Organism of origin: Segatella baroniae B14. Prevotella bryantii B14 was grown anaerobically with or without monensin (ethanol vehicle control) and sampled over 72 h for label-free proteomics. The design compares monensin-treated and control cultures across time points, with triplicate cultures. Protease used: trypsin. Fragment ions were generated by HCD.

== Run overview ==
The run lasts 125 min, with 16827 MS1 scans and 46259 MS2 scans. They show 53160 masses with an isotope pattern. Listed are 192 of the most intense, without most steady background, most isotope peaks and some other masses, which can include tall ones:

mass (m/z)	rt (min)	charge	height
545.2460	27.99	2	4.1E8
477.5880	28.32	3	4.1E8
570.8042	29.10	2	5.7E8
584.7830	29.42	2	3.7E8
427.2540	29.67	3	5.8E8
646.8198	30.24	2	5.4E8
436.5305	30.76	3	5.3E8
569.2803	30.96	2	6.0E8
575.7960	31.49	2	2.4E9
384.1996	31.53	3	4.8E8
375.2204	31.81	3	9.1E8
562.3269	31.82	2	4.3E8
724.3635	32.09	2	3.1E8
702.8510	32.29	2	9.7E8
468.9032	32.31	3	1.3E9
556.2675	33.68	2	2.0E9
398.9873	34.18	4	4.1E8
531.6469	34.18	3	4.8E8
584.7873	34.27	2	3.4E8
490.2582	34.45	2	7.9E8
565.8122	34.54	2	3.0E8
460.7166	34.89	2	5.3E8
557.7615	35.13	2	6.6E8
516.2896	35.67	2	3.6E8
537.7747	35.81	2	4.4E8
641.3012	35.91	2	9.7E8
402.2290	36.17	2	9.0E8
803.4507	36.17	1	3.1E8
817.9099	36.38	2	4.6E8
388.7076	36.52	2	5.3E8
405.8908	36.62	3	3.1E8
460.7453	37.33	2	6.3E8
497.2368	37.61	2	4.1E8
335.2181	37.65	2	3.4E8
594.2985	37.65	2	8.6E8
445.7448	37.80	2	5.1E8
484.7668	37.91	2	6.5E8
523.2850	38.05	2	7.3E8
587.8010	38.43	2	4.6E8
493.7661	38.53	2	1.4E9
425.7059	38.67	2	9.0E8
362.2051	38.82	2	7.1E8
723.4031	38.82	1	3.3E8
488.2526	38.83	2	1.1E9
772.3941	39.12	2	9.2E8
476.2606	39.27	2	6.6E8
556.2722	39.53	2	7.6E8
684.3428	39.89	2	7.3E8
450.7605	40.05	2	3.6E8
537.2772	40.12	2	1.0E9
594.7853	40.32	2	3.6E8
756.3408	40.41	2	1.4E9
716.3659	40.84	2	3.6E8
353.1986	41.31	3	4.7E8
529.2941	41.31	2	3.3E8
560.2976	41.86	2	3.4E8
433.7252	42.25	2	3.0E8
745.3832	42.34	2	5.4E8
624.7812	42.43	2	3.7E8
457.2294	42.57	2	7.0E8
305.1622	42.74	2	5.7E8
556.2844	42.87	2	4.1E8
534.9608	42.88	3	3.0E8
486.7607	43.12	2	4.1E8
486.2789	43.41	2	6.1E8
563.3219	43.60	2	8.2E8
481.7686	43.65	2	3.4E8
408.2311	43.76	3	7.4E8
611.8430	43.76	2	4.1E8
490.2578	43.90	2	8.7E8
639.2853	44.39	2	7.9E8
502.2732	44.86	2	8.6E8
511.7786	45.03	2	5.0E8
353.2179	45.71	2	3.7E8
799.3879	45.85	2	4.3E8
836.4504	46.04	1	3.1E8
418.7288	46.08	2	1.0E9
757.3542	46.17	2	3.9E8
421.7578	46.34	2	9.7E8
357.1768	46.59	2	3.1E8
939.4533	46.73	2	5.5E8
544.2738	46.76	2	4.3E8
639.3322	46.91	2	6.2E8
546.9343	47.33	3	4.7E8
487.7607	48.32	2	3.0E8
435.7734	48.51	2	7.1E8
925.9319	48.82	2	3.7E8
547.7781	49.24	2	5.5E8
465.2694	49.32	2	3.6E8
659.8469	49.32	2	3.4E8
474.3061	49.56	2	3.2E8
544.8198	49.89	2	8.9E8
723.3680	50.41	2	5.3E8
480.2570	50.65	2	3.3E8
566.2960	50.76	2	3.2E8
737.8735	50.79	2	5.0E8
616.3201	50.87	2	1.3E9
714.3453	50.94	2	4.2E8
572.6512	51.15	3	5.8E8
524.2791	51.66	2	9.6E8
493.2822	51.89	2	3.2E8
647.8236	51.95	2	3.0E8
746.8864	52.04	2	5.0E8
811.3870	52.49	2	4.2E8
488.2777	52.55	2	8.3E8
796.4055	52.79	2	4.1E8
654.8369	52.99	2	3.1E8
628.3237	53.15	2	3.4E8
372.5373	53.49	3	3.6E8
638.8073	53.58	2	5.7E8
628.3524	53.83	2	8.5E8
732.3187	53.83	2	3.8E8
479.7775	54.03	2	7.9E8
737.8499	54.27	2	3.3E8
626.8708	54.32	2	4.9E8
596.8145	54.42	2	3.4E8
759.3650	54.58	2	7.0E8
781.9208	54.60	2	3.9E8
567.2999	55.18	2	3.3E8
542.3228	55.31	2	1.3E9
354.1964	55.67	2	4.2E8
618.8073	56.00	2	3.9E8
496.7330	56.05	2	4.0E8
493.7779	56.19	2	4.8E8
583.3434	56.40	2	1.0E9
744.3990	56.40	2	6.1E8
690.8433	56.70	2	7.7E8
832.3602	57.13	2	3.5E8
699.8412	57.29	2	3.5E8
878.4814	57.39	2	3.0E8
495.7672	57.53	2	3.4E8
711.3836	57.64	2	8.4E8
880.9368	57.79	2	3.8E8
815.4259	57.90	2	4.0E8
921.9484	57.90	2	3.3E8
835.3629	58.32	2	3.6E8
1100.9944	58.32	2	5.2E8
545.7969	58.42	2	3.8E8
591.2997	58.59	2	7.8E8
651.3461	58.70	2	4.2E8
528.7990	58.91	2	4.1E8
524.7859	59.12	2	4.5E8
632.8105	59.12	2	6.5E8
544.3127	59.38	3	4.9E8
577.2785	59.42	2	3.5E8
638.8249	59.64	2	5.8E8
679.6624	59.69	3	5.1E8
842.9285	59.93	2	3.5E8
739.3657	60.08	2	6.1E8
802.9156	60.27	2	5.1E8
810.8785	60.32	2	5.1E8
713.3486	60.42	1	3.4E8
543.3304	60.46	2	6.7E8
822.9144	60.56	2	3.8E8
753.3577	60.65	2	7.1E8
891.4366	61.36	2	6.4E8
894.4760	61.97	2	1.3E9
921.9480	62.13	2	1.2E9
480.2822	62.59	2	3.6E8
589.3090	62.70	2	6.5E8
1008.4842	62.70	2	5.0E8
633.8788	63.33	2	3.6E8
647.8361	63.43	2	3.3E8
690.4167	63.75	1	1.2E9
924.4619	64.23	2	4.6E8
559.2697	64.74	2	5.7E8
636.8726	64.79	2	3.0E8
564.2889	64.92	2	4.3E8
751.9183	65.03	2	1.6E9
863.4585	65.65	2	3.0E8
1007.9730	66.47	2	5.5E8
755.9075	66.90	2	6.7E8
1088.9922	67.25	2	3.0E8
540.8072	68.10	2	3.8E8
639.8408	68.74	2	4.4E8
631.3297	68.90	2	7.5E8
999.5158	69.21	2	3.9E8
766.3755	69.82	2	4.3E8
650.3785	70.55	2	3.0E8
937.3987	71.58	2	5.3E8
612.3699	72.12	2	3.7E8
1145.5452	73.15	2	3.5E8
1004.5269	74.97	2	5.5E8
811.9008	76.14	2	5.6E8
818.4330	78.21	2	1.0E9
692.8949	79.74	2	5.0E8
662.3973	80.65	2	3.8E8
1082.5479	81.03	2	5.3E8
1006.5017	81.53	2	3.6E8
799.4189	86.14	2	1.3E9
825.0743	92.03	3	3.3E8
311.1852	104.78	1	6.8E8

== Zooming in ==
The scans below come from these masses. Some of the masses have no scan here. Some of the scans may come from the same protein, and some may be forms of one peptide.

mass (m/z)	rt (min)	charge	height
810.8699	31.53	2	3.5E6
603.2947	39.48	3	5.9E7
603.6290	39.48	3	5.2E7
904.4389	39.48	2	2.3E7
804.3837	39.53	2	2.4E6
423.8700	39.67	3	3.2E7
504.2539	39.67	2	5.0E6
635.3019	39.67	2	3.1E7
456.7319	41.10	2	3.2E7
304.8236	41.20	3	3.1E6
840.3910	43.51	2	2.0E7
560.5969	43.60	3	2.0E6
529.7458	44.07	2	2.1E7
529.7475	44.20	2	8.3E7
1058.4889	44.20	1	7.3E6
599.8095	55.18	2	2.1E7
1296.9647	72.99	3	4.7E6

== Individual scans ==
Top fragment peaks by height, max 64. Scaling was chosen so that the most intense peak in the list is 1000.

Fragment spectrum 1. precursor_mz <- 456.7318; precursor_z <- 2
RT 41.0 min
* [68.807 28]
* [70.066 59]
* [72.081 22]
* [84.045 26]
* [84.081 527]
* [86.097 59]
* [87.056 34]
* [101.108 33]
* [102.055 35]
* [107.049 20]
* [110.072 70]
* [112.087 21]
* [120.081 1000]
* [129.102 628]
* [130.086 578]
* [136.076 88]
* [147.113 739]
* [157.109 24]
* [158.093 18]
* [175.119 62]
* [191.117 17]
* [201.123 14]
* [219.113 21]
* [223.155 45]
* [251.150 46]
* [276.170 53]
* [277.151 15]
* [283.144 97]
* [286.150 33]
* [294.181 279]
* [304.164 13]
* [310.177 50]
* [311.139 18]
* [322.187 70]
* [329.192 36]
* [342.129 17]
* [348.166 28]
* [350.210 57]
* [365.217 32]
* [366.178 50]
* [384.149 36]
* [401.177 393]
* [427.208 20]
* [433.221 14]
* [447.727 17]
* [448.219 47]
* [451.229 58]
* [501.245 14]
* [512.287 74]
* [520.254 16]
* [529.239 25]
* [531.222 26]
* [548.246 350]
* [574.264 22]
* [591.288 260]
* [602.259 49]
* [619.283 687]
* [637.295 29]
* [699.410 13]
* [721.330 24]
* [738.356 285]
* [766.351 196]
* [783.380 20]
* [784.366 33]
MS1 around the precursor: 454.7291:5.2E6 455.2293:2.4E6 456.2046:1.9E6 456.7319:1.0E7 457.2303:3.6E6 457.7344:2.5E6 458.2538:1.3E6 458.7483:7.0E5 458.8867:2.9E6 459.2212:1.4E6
Assigned peaks: 147.113 y1 +K, 294.181 y2 +F, 365.217 y3 +A, 512.287 y4 +F, 286.150 b2 +RE, 401.177 b3 +D, 548.246 b4 +F, 619.283 b5 +A, 766.351 b6 +F, 129.102 y1-18, 130.086 y1-17, 276.170 y2-18, 277.151 y2-17, 384.149 b3-17, 531.222 b4-17, 602.259 b5-17, 520.254 a4, 591.288 a5, 738.356 a6, 447.727 precursor-18(2+), 448.219 precursor-17(2+), 191.117 internal FA-28, 219.113 internal FA, 84.045 E-18 immonium, 84.081 K-17 immonium, 101.108 K immonium, 102.055 E immonium, 112.087 R-17 immonium, 120.081 F immonium
Best candidate: REDFAFK 0.99
Source protein: Uncharacterized protein (PBR_2029, D8DWJ5, Segatella baroniae)
Likely also present: HIDYSNGEEFR, charge 3, m/z 456.20; its peaks: 175.119 y1, 251.150 b2, 322.187 y2, 366.178 b3, 451.229 y3, 529.239 b4, 637.295 y5

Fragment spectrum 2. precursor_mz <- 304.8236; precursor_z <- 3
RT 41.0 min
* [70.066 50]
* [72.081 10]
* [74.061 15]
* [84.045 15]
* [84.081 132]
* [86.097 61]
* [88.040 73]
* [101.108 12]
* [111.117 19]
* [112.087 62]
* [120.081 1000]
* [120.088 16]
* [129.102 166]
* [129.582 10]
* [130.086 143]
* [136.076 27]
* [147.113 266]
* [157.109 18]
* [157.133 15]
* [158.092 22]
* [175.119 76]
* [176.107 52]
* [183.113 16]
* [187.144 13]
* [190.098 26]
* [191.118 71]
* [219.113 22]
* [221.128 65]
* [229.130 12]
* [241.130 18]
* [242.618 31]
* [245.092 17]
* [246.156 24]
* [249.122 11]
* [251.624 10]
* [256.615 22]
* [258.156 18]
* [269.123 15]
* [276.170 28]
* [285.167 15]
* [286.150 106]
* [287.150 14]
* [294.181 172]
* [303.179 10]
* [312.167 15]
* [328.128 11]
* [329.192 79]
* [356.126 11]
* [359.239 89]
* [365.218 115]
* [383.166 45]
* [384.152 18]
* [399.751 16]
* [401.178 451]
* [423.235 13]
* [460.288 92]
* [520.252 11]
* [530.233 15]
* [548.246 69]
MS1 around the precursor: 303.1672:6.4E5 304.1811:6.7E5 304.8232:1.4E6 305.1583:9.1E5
Same neutral mass as scan 1, in a different charge state and at about the same time. Recurring here: that scan's b2, b3, b4, y1, y2 and y3.
Assigned peaks: 147.113 y1 +K, 74.061 y1(2+), 294.181 y2 +F, 365.218 y3 +A, 183.113 y3(2+), 286.150 b2 +RE, 401.178 b3 +D, 548.246 b4 +F, 129.102 y1-18, 130.086 y1-17, 276.170 y2-18, 269.123 b2-17, 383.166 b3-18, 384.152 b3-17, 530.233 b4-18, 258.156 a2, 520.252 a4, 191.118 internal FA-28, 219.113 internal FA, 84.045 E-18 immonium, 84.081 K-17 immonium, 88.040 D immonium, 101.108 K immonium, 112.087 R-17 immonium, 120.081 F immonium
Best candidate: REDFAFK 0.99
Source protein: Uncharacterized protein (PBR_2029, D8DWJ5, Segatella baroniae)

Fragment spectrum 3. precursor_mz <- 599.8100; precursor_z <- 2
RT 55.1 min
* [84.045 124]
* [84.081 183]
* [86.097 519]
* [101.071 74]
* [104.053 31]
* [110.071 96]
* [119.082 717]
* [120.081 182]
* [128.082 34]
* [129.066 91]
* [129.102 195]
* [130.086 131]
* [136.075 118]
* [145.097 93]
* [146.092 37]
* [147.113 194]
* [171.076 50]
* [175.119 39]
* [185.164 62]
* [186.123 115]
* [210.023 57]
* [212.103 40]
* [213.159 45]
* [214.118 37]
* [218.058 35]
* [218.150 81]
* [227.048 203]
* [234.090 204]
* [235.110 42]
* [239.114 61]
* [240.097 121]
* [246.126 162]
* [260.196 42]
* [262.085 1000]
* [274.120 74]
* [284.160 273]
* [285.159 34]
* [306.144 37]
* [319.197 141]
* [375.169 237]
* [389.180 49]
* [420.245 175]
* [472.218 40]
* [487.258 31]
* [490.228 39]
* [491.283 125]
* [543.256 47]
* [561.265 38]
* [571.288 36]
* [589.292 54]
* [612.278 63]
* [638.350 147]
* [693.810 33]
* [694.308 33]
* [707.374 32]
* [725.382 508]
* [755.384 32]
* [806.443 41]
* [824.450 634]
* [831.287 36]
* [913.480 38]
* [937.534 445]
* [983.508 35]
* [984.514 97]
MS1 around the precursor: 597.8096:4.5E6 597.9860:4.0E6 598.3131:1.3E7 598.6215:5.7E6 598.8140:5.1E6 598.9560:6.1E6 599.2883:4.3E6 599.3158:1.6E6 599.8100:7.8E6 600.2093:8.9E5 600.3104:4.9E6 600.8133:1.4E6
Assigned peaks: 147.113 y1 +K, 218.150 y2 +A, 319.197 y3 +T, 420.245 y4 +T, 491.283 y5 +A, 638.350 y6 +F, 725.382 y7 +S, 824.450 y8 +V, 937.534 y9 +I, 262.085 b2 +TC(cam), 375.169 b3 +I, 561.265 b5 +VS, 129.102 y1-18, 130.086 y1-17, 707.374 y7-18, 806.443 y8-18, 543.256 b5-18, 234.090 a2, 185.164 internal IV-28, 213.159 internal IV, 246.126 internal C(cam)I-28, 274.120 internal C(cam)I, 306.144 internal SFA, 84.081 K-17 immonium, 86.097 L/I immonium, 120.081 F immonium
Best candidate: TC(cam)IVSFATTAK 0.99
Source protein: Uncharacterized protein (PBR_2029, D8DWJ5, Segatella baroniae)

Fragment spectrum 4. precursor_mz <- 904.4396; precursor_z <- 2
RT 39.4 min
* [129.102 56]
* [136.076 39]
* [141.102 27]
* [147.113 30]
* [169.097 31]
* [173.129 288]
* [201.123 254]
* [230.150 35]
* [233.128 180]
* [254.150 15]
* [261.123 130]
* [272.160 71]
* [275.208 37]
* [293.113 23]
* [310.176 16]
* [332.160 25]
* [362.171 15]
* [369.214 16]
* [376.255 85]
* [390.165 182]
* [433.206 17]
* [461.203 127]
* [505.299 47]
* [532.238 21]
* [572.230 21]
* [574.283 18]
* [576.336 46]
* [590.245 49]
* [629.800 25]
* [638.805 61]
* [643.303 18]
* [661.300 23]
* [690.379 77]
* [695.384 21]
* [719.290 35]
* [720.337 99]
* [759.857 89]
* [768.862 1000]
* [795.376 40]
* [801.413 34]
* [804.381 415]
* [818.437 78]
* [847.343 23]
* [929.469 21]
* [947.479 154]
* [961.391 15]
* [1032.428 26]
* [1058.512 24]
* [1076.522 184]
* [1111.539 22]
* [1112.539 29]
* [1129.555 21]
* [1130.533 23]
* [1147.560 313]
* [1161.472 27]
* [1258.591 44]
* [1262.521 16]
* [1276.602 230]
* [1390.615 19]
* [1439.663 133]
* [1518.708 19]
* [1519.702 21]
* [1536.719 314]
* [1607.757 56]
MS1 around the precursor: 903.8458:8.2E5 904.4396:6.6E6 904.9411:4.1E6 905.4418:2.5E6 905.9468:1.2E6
Assigned peaks: 147.113 y1 +K, 275.208 y2 +K, 376.255 y3 +T, 505.299 y4 +E, 576.336 y5 +A, 690.379 y6 +N, 818.437 y7 +Q, 947.479 y8 +E, 1076.522 y9 +E, 1147.560 y10 +A, 574.283 y10(2+), 1276.602 y11 +E, 638.805 y11(2+), 1439.663 y12 +Y, 720.337 y12(2+), 1536.719 y13 +P, 768.862 y13(2+), 1607.757 y14 +A, 804.381 y14(2+), 201.123 b2 +SI, 272.160 b3 +A, 369.214 b4 +P, 129.102 y1-18, 801.413 y7-17, 929.469 y8-18, 1058.512 y9-18, 1129.555 y10-18, 1130.533 y10-17, 1258.591 y11-18, 629.800 y11-18(2+), 1518.708 y13-18, 1519.702 y13-17, 759.857 y13-18(2+), 795.376 y14-18(2+), 254.150 b3-18, 643.303 b6-18, 173.129 a2, 141.102 internal AP-28, 169.097 internal AP, 230.150 internal TK, 233.128 internal PY-28, 261.123 internal PY, 293.113 internal YE, 332.160 internal APY, 390.165 internal PYE, 461.203 internal APYE, 590.245 internal PYEAE, 719.290 internal PYEAEE, 136.076 Y immonium
Best candidate: SIAPYEAEEQNAETKK 0.99
Source protein: Uncharacterized protein (PBR_2029, D8DWJ5, Segatella baroniae)

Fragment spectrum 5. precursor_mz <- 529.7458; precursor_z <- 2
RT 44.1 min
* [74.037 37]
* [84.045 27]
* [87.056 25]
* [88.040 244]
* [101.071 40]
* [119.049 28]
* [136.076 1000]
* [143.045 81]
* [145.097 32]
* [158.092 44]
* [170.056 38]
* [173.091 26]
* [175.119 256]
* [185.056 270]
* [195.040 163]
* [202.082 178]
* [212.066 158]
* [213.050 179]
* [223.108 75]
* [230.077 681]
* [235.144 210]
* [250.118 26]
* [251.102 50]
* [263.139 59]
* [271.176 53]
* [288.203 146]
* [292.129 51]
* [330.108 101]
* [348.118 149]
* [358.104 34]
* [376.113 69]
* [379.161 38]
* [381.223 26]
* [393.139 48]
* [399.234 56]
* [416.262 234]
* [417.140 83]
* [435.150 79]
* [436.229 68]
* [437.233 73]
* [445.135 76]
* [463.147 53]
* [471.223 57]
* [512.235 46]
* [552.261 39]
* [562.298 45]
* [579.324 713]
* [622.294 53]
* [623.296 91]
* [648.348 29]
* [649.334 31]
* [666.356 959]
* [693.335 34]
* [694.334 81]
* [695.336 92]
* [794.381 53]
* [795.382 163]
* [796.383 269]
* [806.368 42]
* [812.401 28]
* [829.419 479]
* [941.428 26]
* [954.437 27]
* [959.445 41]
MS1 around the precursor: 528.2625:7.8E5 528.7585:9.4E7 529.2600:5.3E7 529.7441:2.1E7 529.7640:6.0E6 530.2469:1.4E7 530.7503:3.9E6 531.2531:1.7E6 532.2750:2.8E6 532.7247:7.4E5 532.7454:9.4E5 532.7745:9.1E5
Assigned peaks: 175.119 y1 +R, 288.203 y2 +L, 416.262 y3 +Q, 579.324 y4 +Y, 666.356 y5 +S, 829.419 y6 +Y, 230.077 b2 +DN, 393.139 b3 +Y, 158.092 y1-17, 271.176 y2-17, 399.234 y3-17, 562.298 y4-17, 648.348 y5-18, 649.334 y5-17, 812.401 y6-17, 212.066 b2-18, 213.050 b2-17, 376.113 b3-17, 463.147 b4-17, 88.040 a1, 202.082 a2, 223.108 internal YS-28, 251.102 internal YS, 292.129 internal YQ, 379.161 internal SYQ, 84.045 Q-17 immonium, 87.056 N immonium, 101.071 Q immonium, 136.076 Y immonium
Best candidate: DNYSYQLR 0.99
Source protein: Uncharacterized protein (PBR_2029, D8DWJ5, Segatella baroniae)
Likely also present: VYTAADFNR, charge 2, m/z 528.76; its peaks: 263.139 b2, 436.229 y3, 622.294 y5, 693.335 y6, 794.381 y7

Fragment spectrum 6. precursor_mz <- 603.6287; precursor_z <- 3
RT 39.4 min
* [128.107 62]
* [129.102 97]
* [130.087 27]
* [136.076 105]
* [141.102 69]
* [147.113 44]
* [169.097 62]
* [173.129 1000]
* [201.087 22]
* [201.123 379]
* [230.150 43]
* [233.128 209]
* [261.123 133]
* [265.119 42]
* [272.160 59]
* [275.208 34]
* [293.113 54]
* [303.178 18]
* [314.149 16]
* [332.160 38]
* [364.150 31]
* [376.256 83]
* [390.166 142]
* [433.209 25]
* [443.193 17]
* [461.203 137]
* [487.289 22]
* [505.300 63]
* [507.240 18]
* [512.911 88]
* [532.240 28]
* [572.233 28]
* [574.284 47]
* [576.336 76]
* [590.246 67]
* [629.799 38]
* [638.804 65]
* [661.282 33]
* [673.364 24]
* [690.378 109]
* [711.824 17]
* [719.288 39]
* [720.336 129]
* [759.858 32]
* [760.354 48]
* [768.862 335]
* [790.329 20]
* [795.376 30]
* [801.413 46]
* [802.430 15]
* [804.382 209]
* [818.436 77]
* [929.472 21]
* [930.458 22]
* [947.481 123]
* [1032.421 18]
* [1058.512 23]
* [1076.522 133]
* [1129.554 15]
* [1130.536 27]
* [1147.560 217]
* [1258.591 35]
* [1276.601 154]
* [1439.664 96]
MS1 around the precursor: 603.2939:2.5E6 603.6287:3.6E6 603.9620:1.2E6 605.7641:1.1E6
Assigned peaks: 147.113 y1 +K, 275.208 y2 +K, 376.256 y3 +T, 505.300 y4 +E, 576.336 y5 +A, 690.378 y6 +N, 818.436 y7 +Q, 947.481 y8 +E, 1076.522 y9 +E, 1147.560 y10 +A, 574.284 y10(2+), 1276.601 y11 +E, 638.804 y11(2+), 1439.664 y12 +Y, 720.336 y12(2+), 768.862 y13(2+) +P, 512.911 y13(3+), 804.382 y14(2+) +A, 201.123 b2 +SI, 272.160 b3 +A, 129.102 y1-18, 130.087 y1-17, 487.289 y4-18, 801.413 y7-17, 929.472 y8-18, 930.458 y8-17, 1058.512 y9-18, 1129.554 y10-18, 1130.536 y10-17, 1258.591 y11-18, 629.799 y11-18(2+), 711.824 y12-17(2+), 759.858 y13-18(2+), 760.354 y13-17(2+), 795.376 y14-18(2+), 173.129 a2, 141.102 internal AP-28, 169.097 internal AP, 201.087 internal EA, 230.150 internal TK, 233.128 internal PY-28, 261.123 internal PY, 265.119 internal YE-28, 293.113 internal YE, 332.160 internal APY, 364.150 internal YEA, 390.166 internal PYE, 461.203 internal APYE, 590.246 internal PYEAE, 719.288 internal PYEAEE, 136.076 Y immonium
Best candidate: SIAPYEAEEQNAETKK selected as M+1 0.99
Source protein: Uncharacterized protein (PBR_2029, D8DWJ5, Segatella baroniae)

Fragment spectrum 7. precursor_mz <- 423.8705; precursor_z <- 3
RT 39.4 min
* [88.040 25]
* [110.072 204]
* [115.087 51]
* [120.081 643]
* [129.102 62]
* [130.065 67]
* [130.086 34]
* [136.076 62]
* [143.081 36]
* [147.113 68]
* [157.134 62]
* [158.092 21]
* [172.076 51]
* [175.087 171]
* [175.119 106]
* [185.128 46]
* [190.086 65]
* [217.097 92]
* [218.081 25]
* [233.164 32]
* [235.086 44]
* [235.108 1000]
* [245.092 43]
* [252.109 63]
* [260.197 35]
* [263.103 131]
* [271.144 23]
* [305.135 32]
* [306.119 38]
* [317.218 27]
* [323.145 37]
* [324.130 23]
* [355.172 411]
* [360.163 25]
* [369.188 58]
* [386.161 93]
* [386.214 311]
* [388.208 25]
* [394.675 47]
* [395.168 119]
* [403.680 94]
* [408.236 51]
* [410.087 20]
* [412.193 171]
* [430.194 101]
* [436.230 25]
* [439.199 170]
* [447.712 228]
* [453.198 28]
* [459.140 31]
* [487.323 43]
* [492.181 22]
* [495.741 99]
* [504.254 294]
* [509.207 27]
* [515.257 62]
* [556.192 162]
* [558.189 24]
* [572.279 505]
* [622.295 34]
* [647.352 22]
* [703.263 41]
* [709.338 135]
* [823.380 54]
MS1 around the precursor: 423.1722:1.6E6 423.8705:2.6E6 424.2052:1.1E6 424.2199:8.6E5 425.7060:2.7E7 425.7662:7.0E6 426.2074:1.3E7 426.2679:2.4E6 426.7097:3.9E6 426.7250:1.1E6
Assigned peaks: 175.119 y1 +R, 386.214 y3 +PN, 515.257 y4 +E, 572.279 y5 +G, 709.338 y6 +H, 355.172 y6(2+), 823.380 y7 +N, 412.193 y7(2+), 447.712 y8(2+) +A, 504.254 y9(2+) +L, 263.103 b2 +DF, 158.092 y1-17, 369.188 y3-17, 403.680 y7-17(2+), 439.199 y8-17(2+), 495.741 y9-17(2+), 245.092 b2-18, 88.040 a1, 235.108 a2, 157.134 internal LA-28, 185.128 internal LA, 252.109 internal NH, 306.119 internal HGE-18, 323.145 internal ANH, 324.130 internal HGE, 436.230 internal LANH, 110.072 H immonium, 120.081 F immonium
Best candidate: DFLANHGEPNR 0.99
Source protein: Uncharacterized protein (PBR_2029, D8DWJ5, Segatella baroniae)

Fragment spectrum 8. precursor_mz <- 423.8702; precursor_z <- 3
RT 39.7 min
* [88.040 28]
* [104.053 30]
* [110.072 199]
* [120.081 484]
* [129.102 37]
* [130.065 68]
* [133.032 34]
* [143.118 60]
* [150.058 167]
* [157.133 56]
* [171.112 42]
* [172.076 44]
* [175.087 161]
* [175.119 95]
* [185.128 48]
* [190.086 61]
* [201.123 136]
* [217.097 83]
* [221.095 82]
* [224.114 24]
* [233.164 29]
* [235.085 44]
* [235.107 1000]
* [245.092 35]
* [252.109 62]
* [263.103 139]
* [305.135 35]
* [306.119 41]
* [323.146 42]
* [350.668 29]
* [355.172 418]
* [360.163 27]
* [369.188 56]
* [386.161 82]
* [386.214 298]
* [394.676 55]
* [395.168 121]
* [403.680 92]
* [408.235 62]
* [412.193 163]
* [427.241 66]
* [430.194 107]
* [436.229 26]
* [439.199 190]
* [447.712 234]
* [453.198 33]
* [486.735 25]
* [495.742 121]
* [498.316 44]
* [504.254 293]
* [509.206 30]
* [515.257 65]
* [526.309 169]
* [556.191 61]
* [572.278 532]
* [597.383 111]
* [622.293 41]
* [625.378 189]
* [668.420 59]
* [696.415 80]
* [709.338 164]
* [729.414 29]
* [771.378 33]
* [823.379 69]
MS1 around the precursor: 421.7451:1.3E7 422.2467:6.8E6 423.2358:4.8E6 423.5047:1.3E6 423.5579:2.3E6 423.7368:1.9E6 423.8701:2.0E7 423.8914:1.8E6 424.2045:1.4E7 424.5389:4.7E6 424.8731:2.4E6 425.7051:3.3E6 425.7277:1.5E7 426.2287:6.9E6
The same precursor as scan 7 and at about the same time. The peaks in common include that scan's y4, y5, y6, y6(2+), y7, y7(2+), y8(2+) and y9(2+).
Assigned peaks: 175.119 y1 +R, 386.214 y3 +PN, 515.257 y4 +E, 572.278 y5 +G, 709.338 y6 +H, 355.172 y6(2+), 823.379 y7 +N, 412.193 y7(2+), 447.712 y8(2+) +A, 504.254 y9(2+) +L, 263.103 b2 +DF, 369.188 y3-17, 403.680 y7-17(2+), 439.199 y8-17(2+), 495.742 y9-17(2+), 245.092 b2-18, 88.040 a1, 235.107 a2, 157.133 internal LA-28, 185.128 internal LA, 224.114 internal NH-28, 252.109 internal NH, 323.146 internal ANH, 436.229 internal LANH, 110.072 H immonium, 120.081 F immonium
Best candidate: DFLANHGEPNR 0.99
Source protein: Uncharacterized protein (PBR_2029, D8DWJ5, Segatella baroniae)

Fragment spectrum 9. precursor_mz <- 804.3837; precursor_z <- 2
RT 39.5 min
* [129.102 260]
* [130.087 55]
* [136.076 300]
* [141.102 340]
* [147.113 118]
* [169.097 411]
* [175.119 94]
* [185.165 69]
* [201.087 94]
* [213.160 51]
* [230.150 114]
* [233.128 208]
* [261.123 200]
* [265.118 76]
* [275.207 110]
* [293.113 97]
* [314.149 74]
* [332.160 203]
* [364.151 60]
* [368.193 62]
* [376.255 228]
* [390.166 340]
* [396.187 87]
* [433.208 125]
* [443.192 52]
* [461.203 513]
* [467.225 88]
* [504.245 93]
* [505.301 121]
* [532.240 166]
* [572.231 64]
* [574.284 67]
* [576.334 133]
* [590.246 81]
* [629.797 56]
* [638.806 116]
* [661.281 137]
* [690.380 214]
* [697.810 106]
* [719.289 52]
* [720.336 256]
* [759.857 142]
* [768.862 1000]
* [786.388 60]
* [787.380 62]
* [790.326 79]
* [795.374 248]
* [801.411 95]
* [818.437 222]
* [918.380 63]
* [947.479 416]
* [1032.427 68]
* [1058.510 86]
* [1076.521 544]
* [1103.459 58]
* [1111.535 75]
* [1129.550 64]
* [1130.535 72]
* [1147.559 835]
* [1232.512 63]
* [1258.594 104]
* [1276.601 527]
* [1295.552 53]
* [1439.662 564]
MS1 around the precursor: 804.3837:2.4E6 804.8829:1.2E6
Against scan 4, the neutral mass is about 200.11 Da lighter. Recurring here: that scan's y9, y10, y10(2+), y11, y11(2+), y12, y12(2+) and y13(2+). Shifted by that mass: scan 4's b4 to 169.097 (b2 here).
Assigned peaks: 147.113 y1 +K, 275.207 y2 +K, 376.255 y3 +T, 505.301 y4 +E, 576.334 y5 +A, 690.380 y6 +N, 818.437 y7 +Q, 947.479 y8 +E, 1076.521 y9 +E, 1147.559 y10 +A, 574.284 y10(2+), 1276.601 y11 +E, 638.806 y11(2+), 1439.662 y12 +Y, 720.336 y12(2+), 768.862 y13(2+) +P, 169.097 b2 +AP, 332.160 b3 +Y, 461.203 b4 +E, 532.240 b5 +A, 661.281 b6 +E, 790.326 b7 +E, 918.380 b8 +Q, 1032.427 b9 +N, 1103.459 b10 +A, 1232.512 b11 +E, 129.102 y1-18, 130.087 y1-17, 801.411 y7-17, 1058.510 y9-18, 1129.550 y10-18, 1130.535 y10-17, 1258.594 y11-18, 629.797 y11-18(2+), 759.857 y13-18(2+), 314.149 b3-18, 443.192 b4-18, 141.102 a2, 433.208 a4, 504.245 a5, 795.374 precursor-18(2+), 201.087 internal EA, 230.150 internal TK, 233.128 internal PY-28, 261.123 internal PY, 265.118 internal YE-28, 293.113 internal YE, 364.151 internal YEA, 390.166 internal PYE, 590.246 internal PYEAE, 719.289 internal PYEAEE, 136.076 Y immonium
Best candidate: APYEAEEQNAETKK 0.99
Source protein: Uncharacterized protein (PBR_2029, D8DWJ5, Segatella baroniae)

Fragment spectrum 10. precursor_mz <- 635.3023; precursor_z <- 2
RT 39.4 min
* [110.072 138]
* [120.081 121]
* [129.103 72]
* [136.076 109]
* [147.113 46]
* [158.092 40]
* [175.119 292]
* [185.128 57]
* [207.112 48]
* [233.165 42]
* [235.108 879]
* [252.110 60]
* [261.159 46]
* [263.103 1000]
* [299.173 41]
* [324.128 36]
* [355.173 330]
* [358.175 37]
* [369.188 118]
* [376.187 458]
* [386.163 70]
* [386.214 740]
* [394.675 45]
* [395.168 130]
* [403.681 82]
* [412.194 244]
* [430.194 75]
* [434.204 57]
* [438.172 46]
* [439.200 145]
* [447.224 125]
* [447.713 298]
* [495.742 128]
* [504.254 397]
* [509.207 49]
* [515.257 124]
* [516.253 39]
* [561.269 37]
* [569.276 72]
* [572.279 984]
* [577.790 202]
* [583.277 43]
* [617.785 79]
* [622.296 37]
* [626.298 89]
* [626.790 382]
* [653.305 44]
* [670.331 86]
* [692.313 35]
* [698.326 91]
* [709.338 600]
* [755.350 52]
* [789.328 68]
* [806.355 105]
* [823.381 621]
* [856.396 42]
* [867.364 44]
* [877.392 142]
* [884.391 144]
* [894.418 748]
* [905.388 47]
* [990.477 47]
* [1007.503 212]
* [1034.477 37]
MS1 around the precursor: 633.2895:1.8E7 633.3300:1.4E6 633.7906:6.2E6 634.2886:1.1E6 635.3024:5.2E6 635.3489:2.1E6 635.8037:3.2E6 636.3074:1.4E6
The same neutral mass as scan 7, in a different charge state and at about the same time. Shared peaks include that scan's y4, y5, y6, y6(2+), y7, y7(2+), y8(2+) and y9(2+).
Assigned peaks: 175.119 y1 +R, 386.214 y3 +PN, 515.257 y4 +E, 572.279 y5 +G, 709.338 y6 +H, 355.173 y6(2+), 823.381 y7 +N, 412.194 y7(2+), 894.418 y8 +A, 447.713 y8(2+), 1007.503 y9 +L, 504.254 y9(2+), 577.790 y10(2+) +F, 263.103 b2 +DF, 376.187 b3 +L, 447.224 b4 +A, 561.269 b5 +N, 698.326 b6 +H, 755.350 b7 +G, 884.391 b8 +E, 158.092 y1-17, 369.188 y3-17, 692.313 y6-17, 806.355 y7-17, 403.681 y7-17(2+), 877.392 y8-17, 439.200 y8-17(2+), 990.477 y9-17, 495.742 y9-17(2+), 569.276 y10-17(2+), 358.175 b3-18, 867.364 b8-17, 235.108 a2, 670.331 a6, 856.396 a8, 626.298 precursor-18(2+), 626.790 precursor-17(2+), 185.128 internal LA, 233.165 internal FL-28, 252.110 internal NH, 261.159 internal FL, 299.173 internal LAN, 324.128 internal HGE, 438.172 internal NHGE, 110.072 H immonium, 120.081 F immonium
Best candidate: DFLANHGEPNR 0.99
Source protein: Uncharacterized protein (PBR_2029, D8DWJ5, Segatella baroniae)

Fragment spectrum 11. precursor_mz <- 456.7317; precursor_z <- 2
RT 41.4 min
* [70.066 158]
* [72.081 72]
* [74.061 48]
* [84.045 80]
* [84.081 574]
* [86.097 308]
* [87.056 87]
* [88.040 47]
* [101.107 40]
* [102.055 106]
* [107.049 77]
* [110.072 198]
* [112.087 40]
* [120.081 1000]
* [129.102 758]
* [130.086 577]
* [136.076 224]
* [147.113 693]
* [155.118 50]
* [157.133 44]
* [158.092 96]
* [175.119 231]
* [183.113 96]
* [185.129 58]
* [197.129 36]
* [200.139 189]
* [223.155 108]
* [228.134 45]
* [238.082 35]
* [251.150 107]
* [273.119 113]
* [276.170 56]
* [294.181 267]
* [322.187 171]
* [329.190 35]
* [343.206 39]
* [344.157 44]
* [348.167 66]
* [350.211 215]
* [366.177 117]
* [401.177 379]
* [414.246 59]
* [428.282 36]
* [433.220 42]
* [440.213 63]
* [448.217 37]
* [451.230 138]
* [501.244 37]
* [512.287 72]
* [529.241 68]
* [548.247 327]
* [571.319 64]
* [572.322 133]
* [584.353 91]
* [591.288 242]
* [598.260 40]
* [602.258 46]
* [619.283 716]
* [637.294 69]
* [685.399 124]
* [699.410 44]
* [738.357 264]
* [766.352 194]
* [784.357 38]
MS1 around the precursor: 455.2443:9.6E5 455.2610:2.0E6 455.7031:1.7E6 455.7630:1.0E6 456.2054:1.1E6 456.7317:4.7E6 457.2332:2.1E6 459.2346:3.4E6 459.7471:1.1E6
The same neutral mass as scan 2, in a different charge state and at about the same time. Recurring here: that scan's b3, b4, y1 and y2.
Assigned peaks: 147.113 y1 +K, 294.181 y2 +F, 512.287 y4 +FA, 401.177 b3 +RED, 548.247 b4 +F, 619.283 b5 +A, 766.352 b6 +F, 129.102 y1-18, 130.086 y1-17, 276.170 y2-18, 602.258 b5-17, 591.288 a5, 738.357 a6, 448.217 precursor-17(2+), 84.045 E-18 immonium, 84.081 K-17 immonium, 88.040 D immonium, 101.107 K immonium, 102.055 E immonium, 112.087 R-17 immonium, 120.081 F immonium
Best candidate: REDFAFK 0.95
Source protein: Uncharacterized protein (PBR_2029, D8DWJ5, Segatella baroniae)
Likely also present: HIDYSNGEEFR, charge 3, m/z 456.20; its peaks: 175.119 y1, 251.150 b2, 322.187 y2, 366.177 b3, 451.230 y3, 529.241 b4, 637.294 y5

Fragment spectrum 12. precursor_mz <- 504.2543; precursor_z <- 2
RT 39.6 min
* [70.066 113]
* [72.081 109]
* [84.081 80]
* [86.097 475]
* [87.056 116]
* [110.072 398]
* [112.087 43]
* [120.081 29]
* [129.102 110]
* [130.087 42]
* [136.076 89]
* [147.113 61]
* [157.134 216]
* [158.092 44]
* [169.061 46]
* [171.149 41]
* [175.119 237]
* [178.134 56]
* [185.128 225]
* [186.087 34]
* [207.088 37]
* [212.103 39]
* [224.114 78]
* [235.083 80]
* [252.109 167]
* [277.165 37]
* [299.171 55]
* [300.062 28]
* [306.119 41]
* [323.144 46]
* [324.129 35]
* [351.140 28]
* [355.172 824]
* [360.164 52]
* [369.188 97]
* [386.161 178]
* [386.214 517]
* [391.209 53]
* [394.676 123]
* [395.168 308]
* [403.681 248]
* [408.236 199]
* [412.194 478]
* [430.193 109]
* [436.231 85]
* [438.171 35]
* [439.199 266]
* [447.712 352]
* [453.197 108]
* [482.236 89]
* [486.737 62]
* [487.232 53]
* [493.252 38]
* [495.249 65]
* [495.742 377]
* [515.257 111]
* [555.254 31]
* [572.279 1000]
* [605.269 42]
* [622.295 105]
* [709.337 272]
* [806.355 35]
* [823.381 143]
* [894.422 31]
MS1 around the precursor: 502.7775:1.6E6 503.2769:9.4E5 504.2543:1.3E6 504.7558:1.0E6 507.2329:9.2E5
Against scan 8, the neutral mass is about 262.09 Da lighter. The two peak together, so the shorter may have broken off the longer in the ion source. Recurring here: that scan's y3, y4, y5, y6, y6(2+), y7, y7(2+) and y8(2+).
Assigned peaks: 175.119 y1 +R, 386.214 y3 +PN, 515.257 y4 +E, 572.279 y5 +G, 709.337 y6 +H, 355.172 y6(2+), 823.381 y7 +N, 412.194 y7(2+), 894.422 y8 +A, 447.712 y8(2+), 185.128 b2 +LA, 299.171 b3 +N, 436.231 b4 +H, 493.252 b5 +G, 622.295 b6 +E, 158.092 y1-17, 369.188 y3-17, 555.254 y5-17, 806.355 y7-17, 403.681 y7-17(2+), 439.199 y8-17(2+), 605.269 b6-17, 157.134 a2, 408.236 a4, 495.249 precursor-18(2+), 495.742 precursor-17(2+), 186.087 internal AN, 212.103 internal PN, 224.114 internal NH-28, 252.109 internal NH, 306.119 internal HGE-18, 323.144 internal ANH, 324.129 internal HGE, 438.171 internal NHGE, 70.066 P immonium, 86.097 L/I immonium, 87.056 N immonium, 110.072 H immonium, 112.087 R-17 immonium
Best candidate: LANHGEPNR 0.99
Source protein: Uncharacterized protein (PBR_2029, D8DWJ5, Segatella baroniae)

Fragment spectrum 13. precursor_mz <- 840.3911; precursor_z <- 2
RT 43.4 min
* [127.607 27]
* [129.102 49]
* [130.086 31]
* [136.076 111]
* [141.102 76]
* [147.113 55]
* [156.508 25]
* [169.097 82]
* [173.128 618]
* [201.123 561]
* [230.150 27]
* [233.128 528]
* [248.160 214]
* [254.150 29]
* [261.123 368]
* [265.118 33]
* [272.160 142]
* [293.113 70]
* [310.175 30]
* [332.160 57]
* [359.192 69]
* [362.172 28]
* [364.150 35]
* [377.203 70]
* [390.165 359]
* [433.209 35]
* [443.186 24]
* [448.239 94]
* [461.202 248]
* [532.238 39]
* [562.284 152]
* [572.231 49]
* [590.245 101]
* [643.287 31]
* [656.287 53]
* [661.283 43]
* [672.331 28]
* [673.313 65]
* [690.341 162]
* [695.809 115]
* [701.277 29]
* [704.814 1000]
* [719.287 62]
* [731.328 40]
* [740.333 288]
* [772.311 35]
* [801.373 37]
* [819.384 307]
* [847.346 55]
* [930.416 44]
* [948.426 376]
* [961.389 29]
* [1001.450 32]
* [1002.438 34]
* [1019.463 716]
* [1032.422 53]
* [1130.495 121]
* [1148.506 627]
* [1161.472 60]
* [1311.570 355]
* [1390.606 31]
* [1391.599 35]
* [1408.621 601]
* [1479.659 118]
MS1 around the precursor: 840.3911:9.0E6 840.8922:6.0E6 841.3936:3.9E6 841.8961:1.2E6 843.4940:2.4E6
Against scan 4, this peptide measures about 128.10 Da lighter. Recurring here: scan 4's b2, b3 and y1. Shifted by that mass: that scan's y3 to 248.160 (y2 here), y4 to 377.203 (y3 here), y5 to 448.239 (y4 here), y6 to 562.284 (y5 here), y7 to 690.341 (y6 here).
Assigned peaks: 147.113 y1 +K, 248.160 y2 +T, 377.203 y3 +E, 448.239 y4 +A, 562.284 y5 +N, 690.341 y6 +Q, 819.384 y7 +E, 948.426 y8 +E, 1019.463 y9 +A, 1148.506 y10 +E, 1311.570 y11 +Y, 656.287 y11(2+), 1408.621 y12 +P, 704.814 y12(2+), 1479.659 y13 +A, 740.333 y13(2+), 201.123 b2 +SI, 272.160 b3 +A, 129.102 y1-18, 130.086 y1-17, 230.150 y2-18, 359.192 y3-18, 672.331 y6-18, 673.313 y6-17, 801.373 y7-18, 930.416 y8-18, 1001.450 y9-18, 1002.438 y9-17, 1130.495 y10-18, 1390.606 y12-18, 1391.599 y12-17, 695.809 y12-18(2+), 731.328 y13-18(2+), 254.150 b3-18, 173.128 a2, 141.102 internal AP-28, 169.097 internal AP, 233.128 internal PY-28, 261.123 internal PY, 265.118 internal YE-28, 293.113 internal YE, 332.160 internal APY, 364.150 internal YEA, 390.165 internal PYE, 443.186 internal EQNA, 461.202 internal APYE, 590.245 internal PYEAE, 719.287 internal PYEAEE, 136.076 Y immonium
Best candidate: SIAPYEAEEQNAETK 0.99
Source protein: Uncharacterized protein (PBR_2029, D8DWJ5, Segatella baroniae)

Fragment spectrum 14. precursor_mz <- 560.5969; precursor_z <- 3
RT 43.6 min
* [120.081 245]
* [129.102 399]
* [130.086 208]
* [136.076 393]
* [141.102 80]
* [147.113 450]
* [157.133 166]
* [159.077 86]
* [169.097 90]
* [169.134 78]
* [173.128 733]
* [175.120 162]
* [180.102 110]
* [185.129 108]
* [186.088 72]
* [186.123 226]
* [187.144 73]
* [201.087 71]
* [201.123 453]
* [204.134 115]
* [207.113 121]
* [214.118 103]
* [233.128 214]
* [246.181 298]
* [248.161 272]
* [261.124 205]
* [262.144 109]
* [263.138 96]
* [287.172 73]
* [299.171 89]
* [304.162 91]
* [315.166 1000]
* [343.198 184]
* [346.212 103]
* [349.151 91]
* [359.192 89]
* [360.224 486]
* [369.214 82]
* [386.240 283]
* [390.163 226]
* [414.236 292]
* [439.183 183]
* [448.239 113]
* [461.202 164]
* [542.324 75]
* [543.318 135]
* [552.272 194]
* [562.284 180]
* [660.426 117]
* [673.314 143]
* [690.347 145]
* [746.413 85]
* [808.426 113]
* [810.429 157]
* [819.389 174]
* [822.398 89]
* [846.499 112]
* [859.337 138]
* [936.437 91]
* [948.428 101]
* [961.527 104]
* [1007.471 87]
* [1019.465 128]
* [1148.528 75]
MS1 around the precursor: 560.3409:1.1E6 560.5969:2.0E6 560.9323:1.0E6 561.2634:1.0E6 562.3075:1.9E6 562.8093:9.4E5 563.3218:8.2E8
Same neutral mass as scan 13, in a different charge state and at about the same time. Shared peaks include scan 13's y1, y2, y4, y5, y6, y7, y8 and y9.
Assigned peaks: 147.113 y1 +K, 248.161 y2 +T, 448.239 y4 +AE, 562.284 y5 +N, 690.347 y6 +Q, 819.389 y7 +E, 948.428 y8 +E, 1019.465 y9 +A, 201.123 b2 +SI, 369.214 b4 +AP, 129.102 y1-18, 130.086 y1-17, 359.192 y3-18, 180.102 y3-18(2+), 673.314 y6-17, 173.128 a2, 461.202 internal APYE, 136.076 Y immonium
Best candidate: SIAPYEAEEQNAETK 0.99
Source protein: Uncharacterized protein (PBR_2029, D8DWJ5, Segatella baroniae)

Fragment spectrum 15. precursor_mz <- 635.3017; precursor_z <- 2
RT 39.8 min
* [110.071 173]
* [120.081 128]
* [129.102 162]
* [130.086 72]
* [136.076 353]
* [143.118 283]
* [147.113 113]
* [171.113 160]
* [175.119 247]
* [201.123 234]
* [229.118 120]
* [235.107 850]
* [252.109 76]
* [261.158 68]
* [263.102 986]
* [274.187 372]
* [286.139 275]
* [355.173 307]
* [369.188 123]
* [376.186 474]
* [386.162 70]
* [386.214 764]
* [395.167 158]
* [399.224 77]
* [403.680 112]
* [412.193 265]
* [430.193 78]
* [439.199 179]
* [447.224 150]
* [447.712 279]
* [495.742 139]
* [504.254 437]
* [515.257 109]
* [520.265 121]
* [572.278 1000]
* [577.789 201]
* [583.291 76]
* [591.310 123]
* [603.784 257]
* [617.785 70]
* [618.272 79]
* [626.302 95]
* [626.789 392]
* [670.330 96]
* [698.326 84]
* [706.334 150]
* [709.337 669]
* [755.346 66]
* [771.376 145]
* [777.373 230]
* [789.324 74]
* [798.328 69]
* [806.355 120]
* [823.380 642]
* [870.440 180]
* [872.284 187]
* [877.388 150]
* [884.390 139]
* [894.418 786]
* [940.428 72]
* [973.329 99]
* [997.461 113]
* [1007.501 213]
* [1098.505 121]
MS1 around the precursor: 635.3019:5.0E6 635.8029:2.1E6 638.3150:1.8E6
Same neutral mass as scan 8, at another charge and at about the same time. Recurring here: scan 8's y4, y5, y6, y6(2+), y7, y7(2+), y8(2+) and y9(2+).
Assigned peaks: 175.119 y1 +R, 386.214 y3 +PN, 515.257 y4 +E, 572.278 y5 +G, 709.337 y6 +H, 355.173 y6(2+), 823.380 y7 +N, 412.193 y7(2+), 894.418 y8 +A, 447.712 y8(2+), 1007.501 y9 +L, 504.254 y9(2+), 577.789 y10(2+) +F, 263.102 b2 +DF, 376.186 b3 +L, 447.224 b4 +A, 698.326 b6 +NH, 755.346 b7 +G, 884.390 b8 +E, 369.188 y3-17, 806.355 y7-17, 403.680 y7-17(2+), 877.388 y8-17, 439.199 y8-17(2+), 495.742 y9-17(2+), 235.107 a2, 670.330 a6, 626.302 precursor-18(2+), 626.789 precursor-17(2+), 252.109 internal NH, 261.158 internal FL, 110.071 H immonium, 120.081 F immonium
Best candidate: DFLANHGEPNR 0.99
Source protein: Uncharacterized protein (PBR_2029, D8DWJ5, Segatella baroniae)
Likely also present: DLGIVSTHNANK, charge 2, m/z 634.83; its peaks: 147.113 y1, 229.118 b2, 286.139 b3, 399.224 b4, 583.291 y5, 771.376 y7, 870.440 y8

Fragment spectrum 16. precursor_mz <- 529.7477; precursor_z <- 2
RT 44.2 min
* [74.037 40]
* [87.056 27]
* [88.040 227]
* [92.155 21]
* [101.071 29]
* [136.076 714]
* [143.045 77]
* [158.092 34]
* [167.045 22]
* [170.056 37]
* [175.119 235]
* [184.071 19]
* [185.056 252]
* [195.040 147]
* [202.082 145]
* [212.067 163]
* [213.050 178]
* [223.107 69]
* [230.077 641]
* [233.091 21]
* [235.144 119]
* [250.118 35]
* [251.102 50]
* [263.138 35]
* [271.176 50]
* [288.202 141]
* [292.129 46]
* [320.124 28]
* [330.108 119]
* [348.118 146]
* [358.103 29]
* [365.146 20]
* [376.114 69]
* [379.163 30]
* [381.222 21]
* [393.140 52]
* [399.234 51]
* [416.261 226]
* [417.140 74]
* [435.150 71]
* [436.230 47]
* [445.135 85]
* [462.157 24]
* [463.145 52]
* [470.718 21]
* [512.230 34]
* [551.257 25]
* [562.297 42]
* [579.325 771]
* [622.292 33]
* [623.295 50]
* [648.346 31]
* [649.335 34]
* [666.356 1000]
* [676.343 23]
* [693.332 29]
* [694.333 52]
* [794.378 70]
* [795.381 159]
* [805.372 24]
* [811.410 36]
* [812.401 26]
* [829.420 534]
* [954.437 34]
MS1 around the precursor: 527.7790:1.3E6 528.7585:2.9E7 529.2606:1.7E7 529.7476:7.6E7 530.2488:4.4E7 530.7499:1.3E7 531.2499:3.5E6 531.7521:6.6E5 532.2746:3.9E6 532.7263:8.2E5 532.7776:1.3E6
The same precursor as scan 5 and at about the same time. The peaks in common include that scan's b2, b3, y1, y2, y3, y4, y5 and y6.
Assigned peaks: 175.119 y1 +R, 288.202 y2 +L, 416.261 y3 +Q, 579.325 y4 +Y, 666.356 y5 +S, 829.420 y6 +Y, 230.077 b2 +DN, 393.140 b3 +Y, 158.092 y1-17, 271.176 y2-17, 399.234 y3-17, 562.297 y4-17, 648.346 y5-18, 649.335 y5-17, 811.410 y6-18, 812.401 y6-17, 212.067 b2-18, 213.050 b2-17, 376.114 b3-17, 462.157 b4-18, 463.145 b4-17, 88.040 a1, 202.082 a2, 365.146 a3, 223.107 internal YS-28, 233.091 internal YS-18, 251.102 internal YS, 292.129 internal YQ, 379.163 internal SYQ, 87.056 N immonium, 101.071 Q immonium, 136.076 Y immonium
Best candidate: DNYSYQLR 0.99
Source protein: Uncharacterized protein (PBR_2029, D8DWJ5, Segatella baroniae)
Likely also present: VYTAADFNR, charge 2, m/z 528.76; its peaks: 263.138 b2, 436.230 y3, 551.257 y4, 622.292 y5, 693.332 y6, 794.378 y7

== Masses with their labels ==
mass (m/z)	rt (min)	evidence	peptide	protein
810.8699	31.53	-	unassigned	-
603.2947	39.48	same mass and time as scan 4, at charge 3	SIAPYEAEEQNAETKK	Uncharacterized protein (D8DWJ5)
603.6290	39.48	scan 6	SIAPYEAEEQNAETKK selected as M+1	Uncharacterized protein (D8DWJ5)
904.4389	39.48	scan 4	SIAPYEAEEQNAETKK	Uncharacterized protein (D8DWJ5)
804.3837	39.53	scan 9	APYEAEEQNAETKK	Uncharacterized protein (D8DWJ5)
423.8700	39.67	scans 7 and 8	DFLANHGEPNR	Uncharacterized protein (D8DWJ5)
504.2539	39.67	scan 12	LANHGEPNR	Uncharacterized protein (D8DWJ5)
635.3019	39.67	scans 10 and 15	DFLANHGEPNR	Uncharacterized protein (D8DWJ5)
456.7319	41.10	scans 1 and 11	REDFAFK	Uncharacterized protein (D8DWJ5)
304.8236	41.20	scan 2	REDFAFK	Uncharacterized protein (D8DWJ5)
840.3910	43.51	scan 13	SIAPYEAEEQNAETK	Uncharacterized protein (D8DWJ5)
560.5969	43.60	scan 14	SIAPYEAEEQNAETK	Uncharacterized protein (D8DWJ5)
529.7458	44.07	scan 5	DNYSYQLR	Uncharacterized protein (D8DWJ5)
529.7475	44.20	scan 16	DNYSYQLR	Uncharacterized protein (D8DWJ5)
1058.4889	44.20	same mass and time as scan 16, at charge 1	DNYSYQLR	Uncharacterized protein (D8DWJ5)
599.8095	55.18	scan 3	TC(cam)IVSFATTAK	Uncharacterized protein (D8DWJ5)
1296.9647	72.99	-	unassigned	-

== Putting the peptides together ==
- Scans 1, 2, 3, 4, 5, 6, 7, 8, 9, 10, 11, 12, 13, 14, 15 and 16: 8 peptides of Uncharacterized protein (PBR_2029, D8DWJ5, Segatella baroniae). These scans cover residues 54-83 and 111-133 of its 169 residues.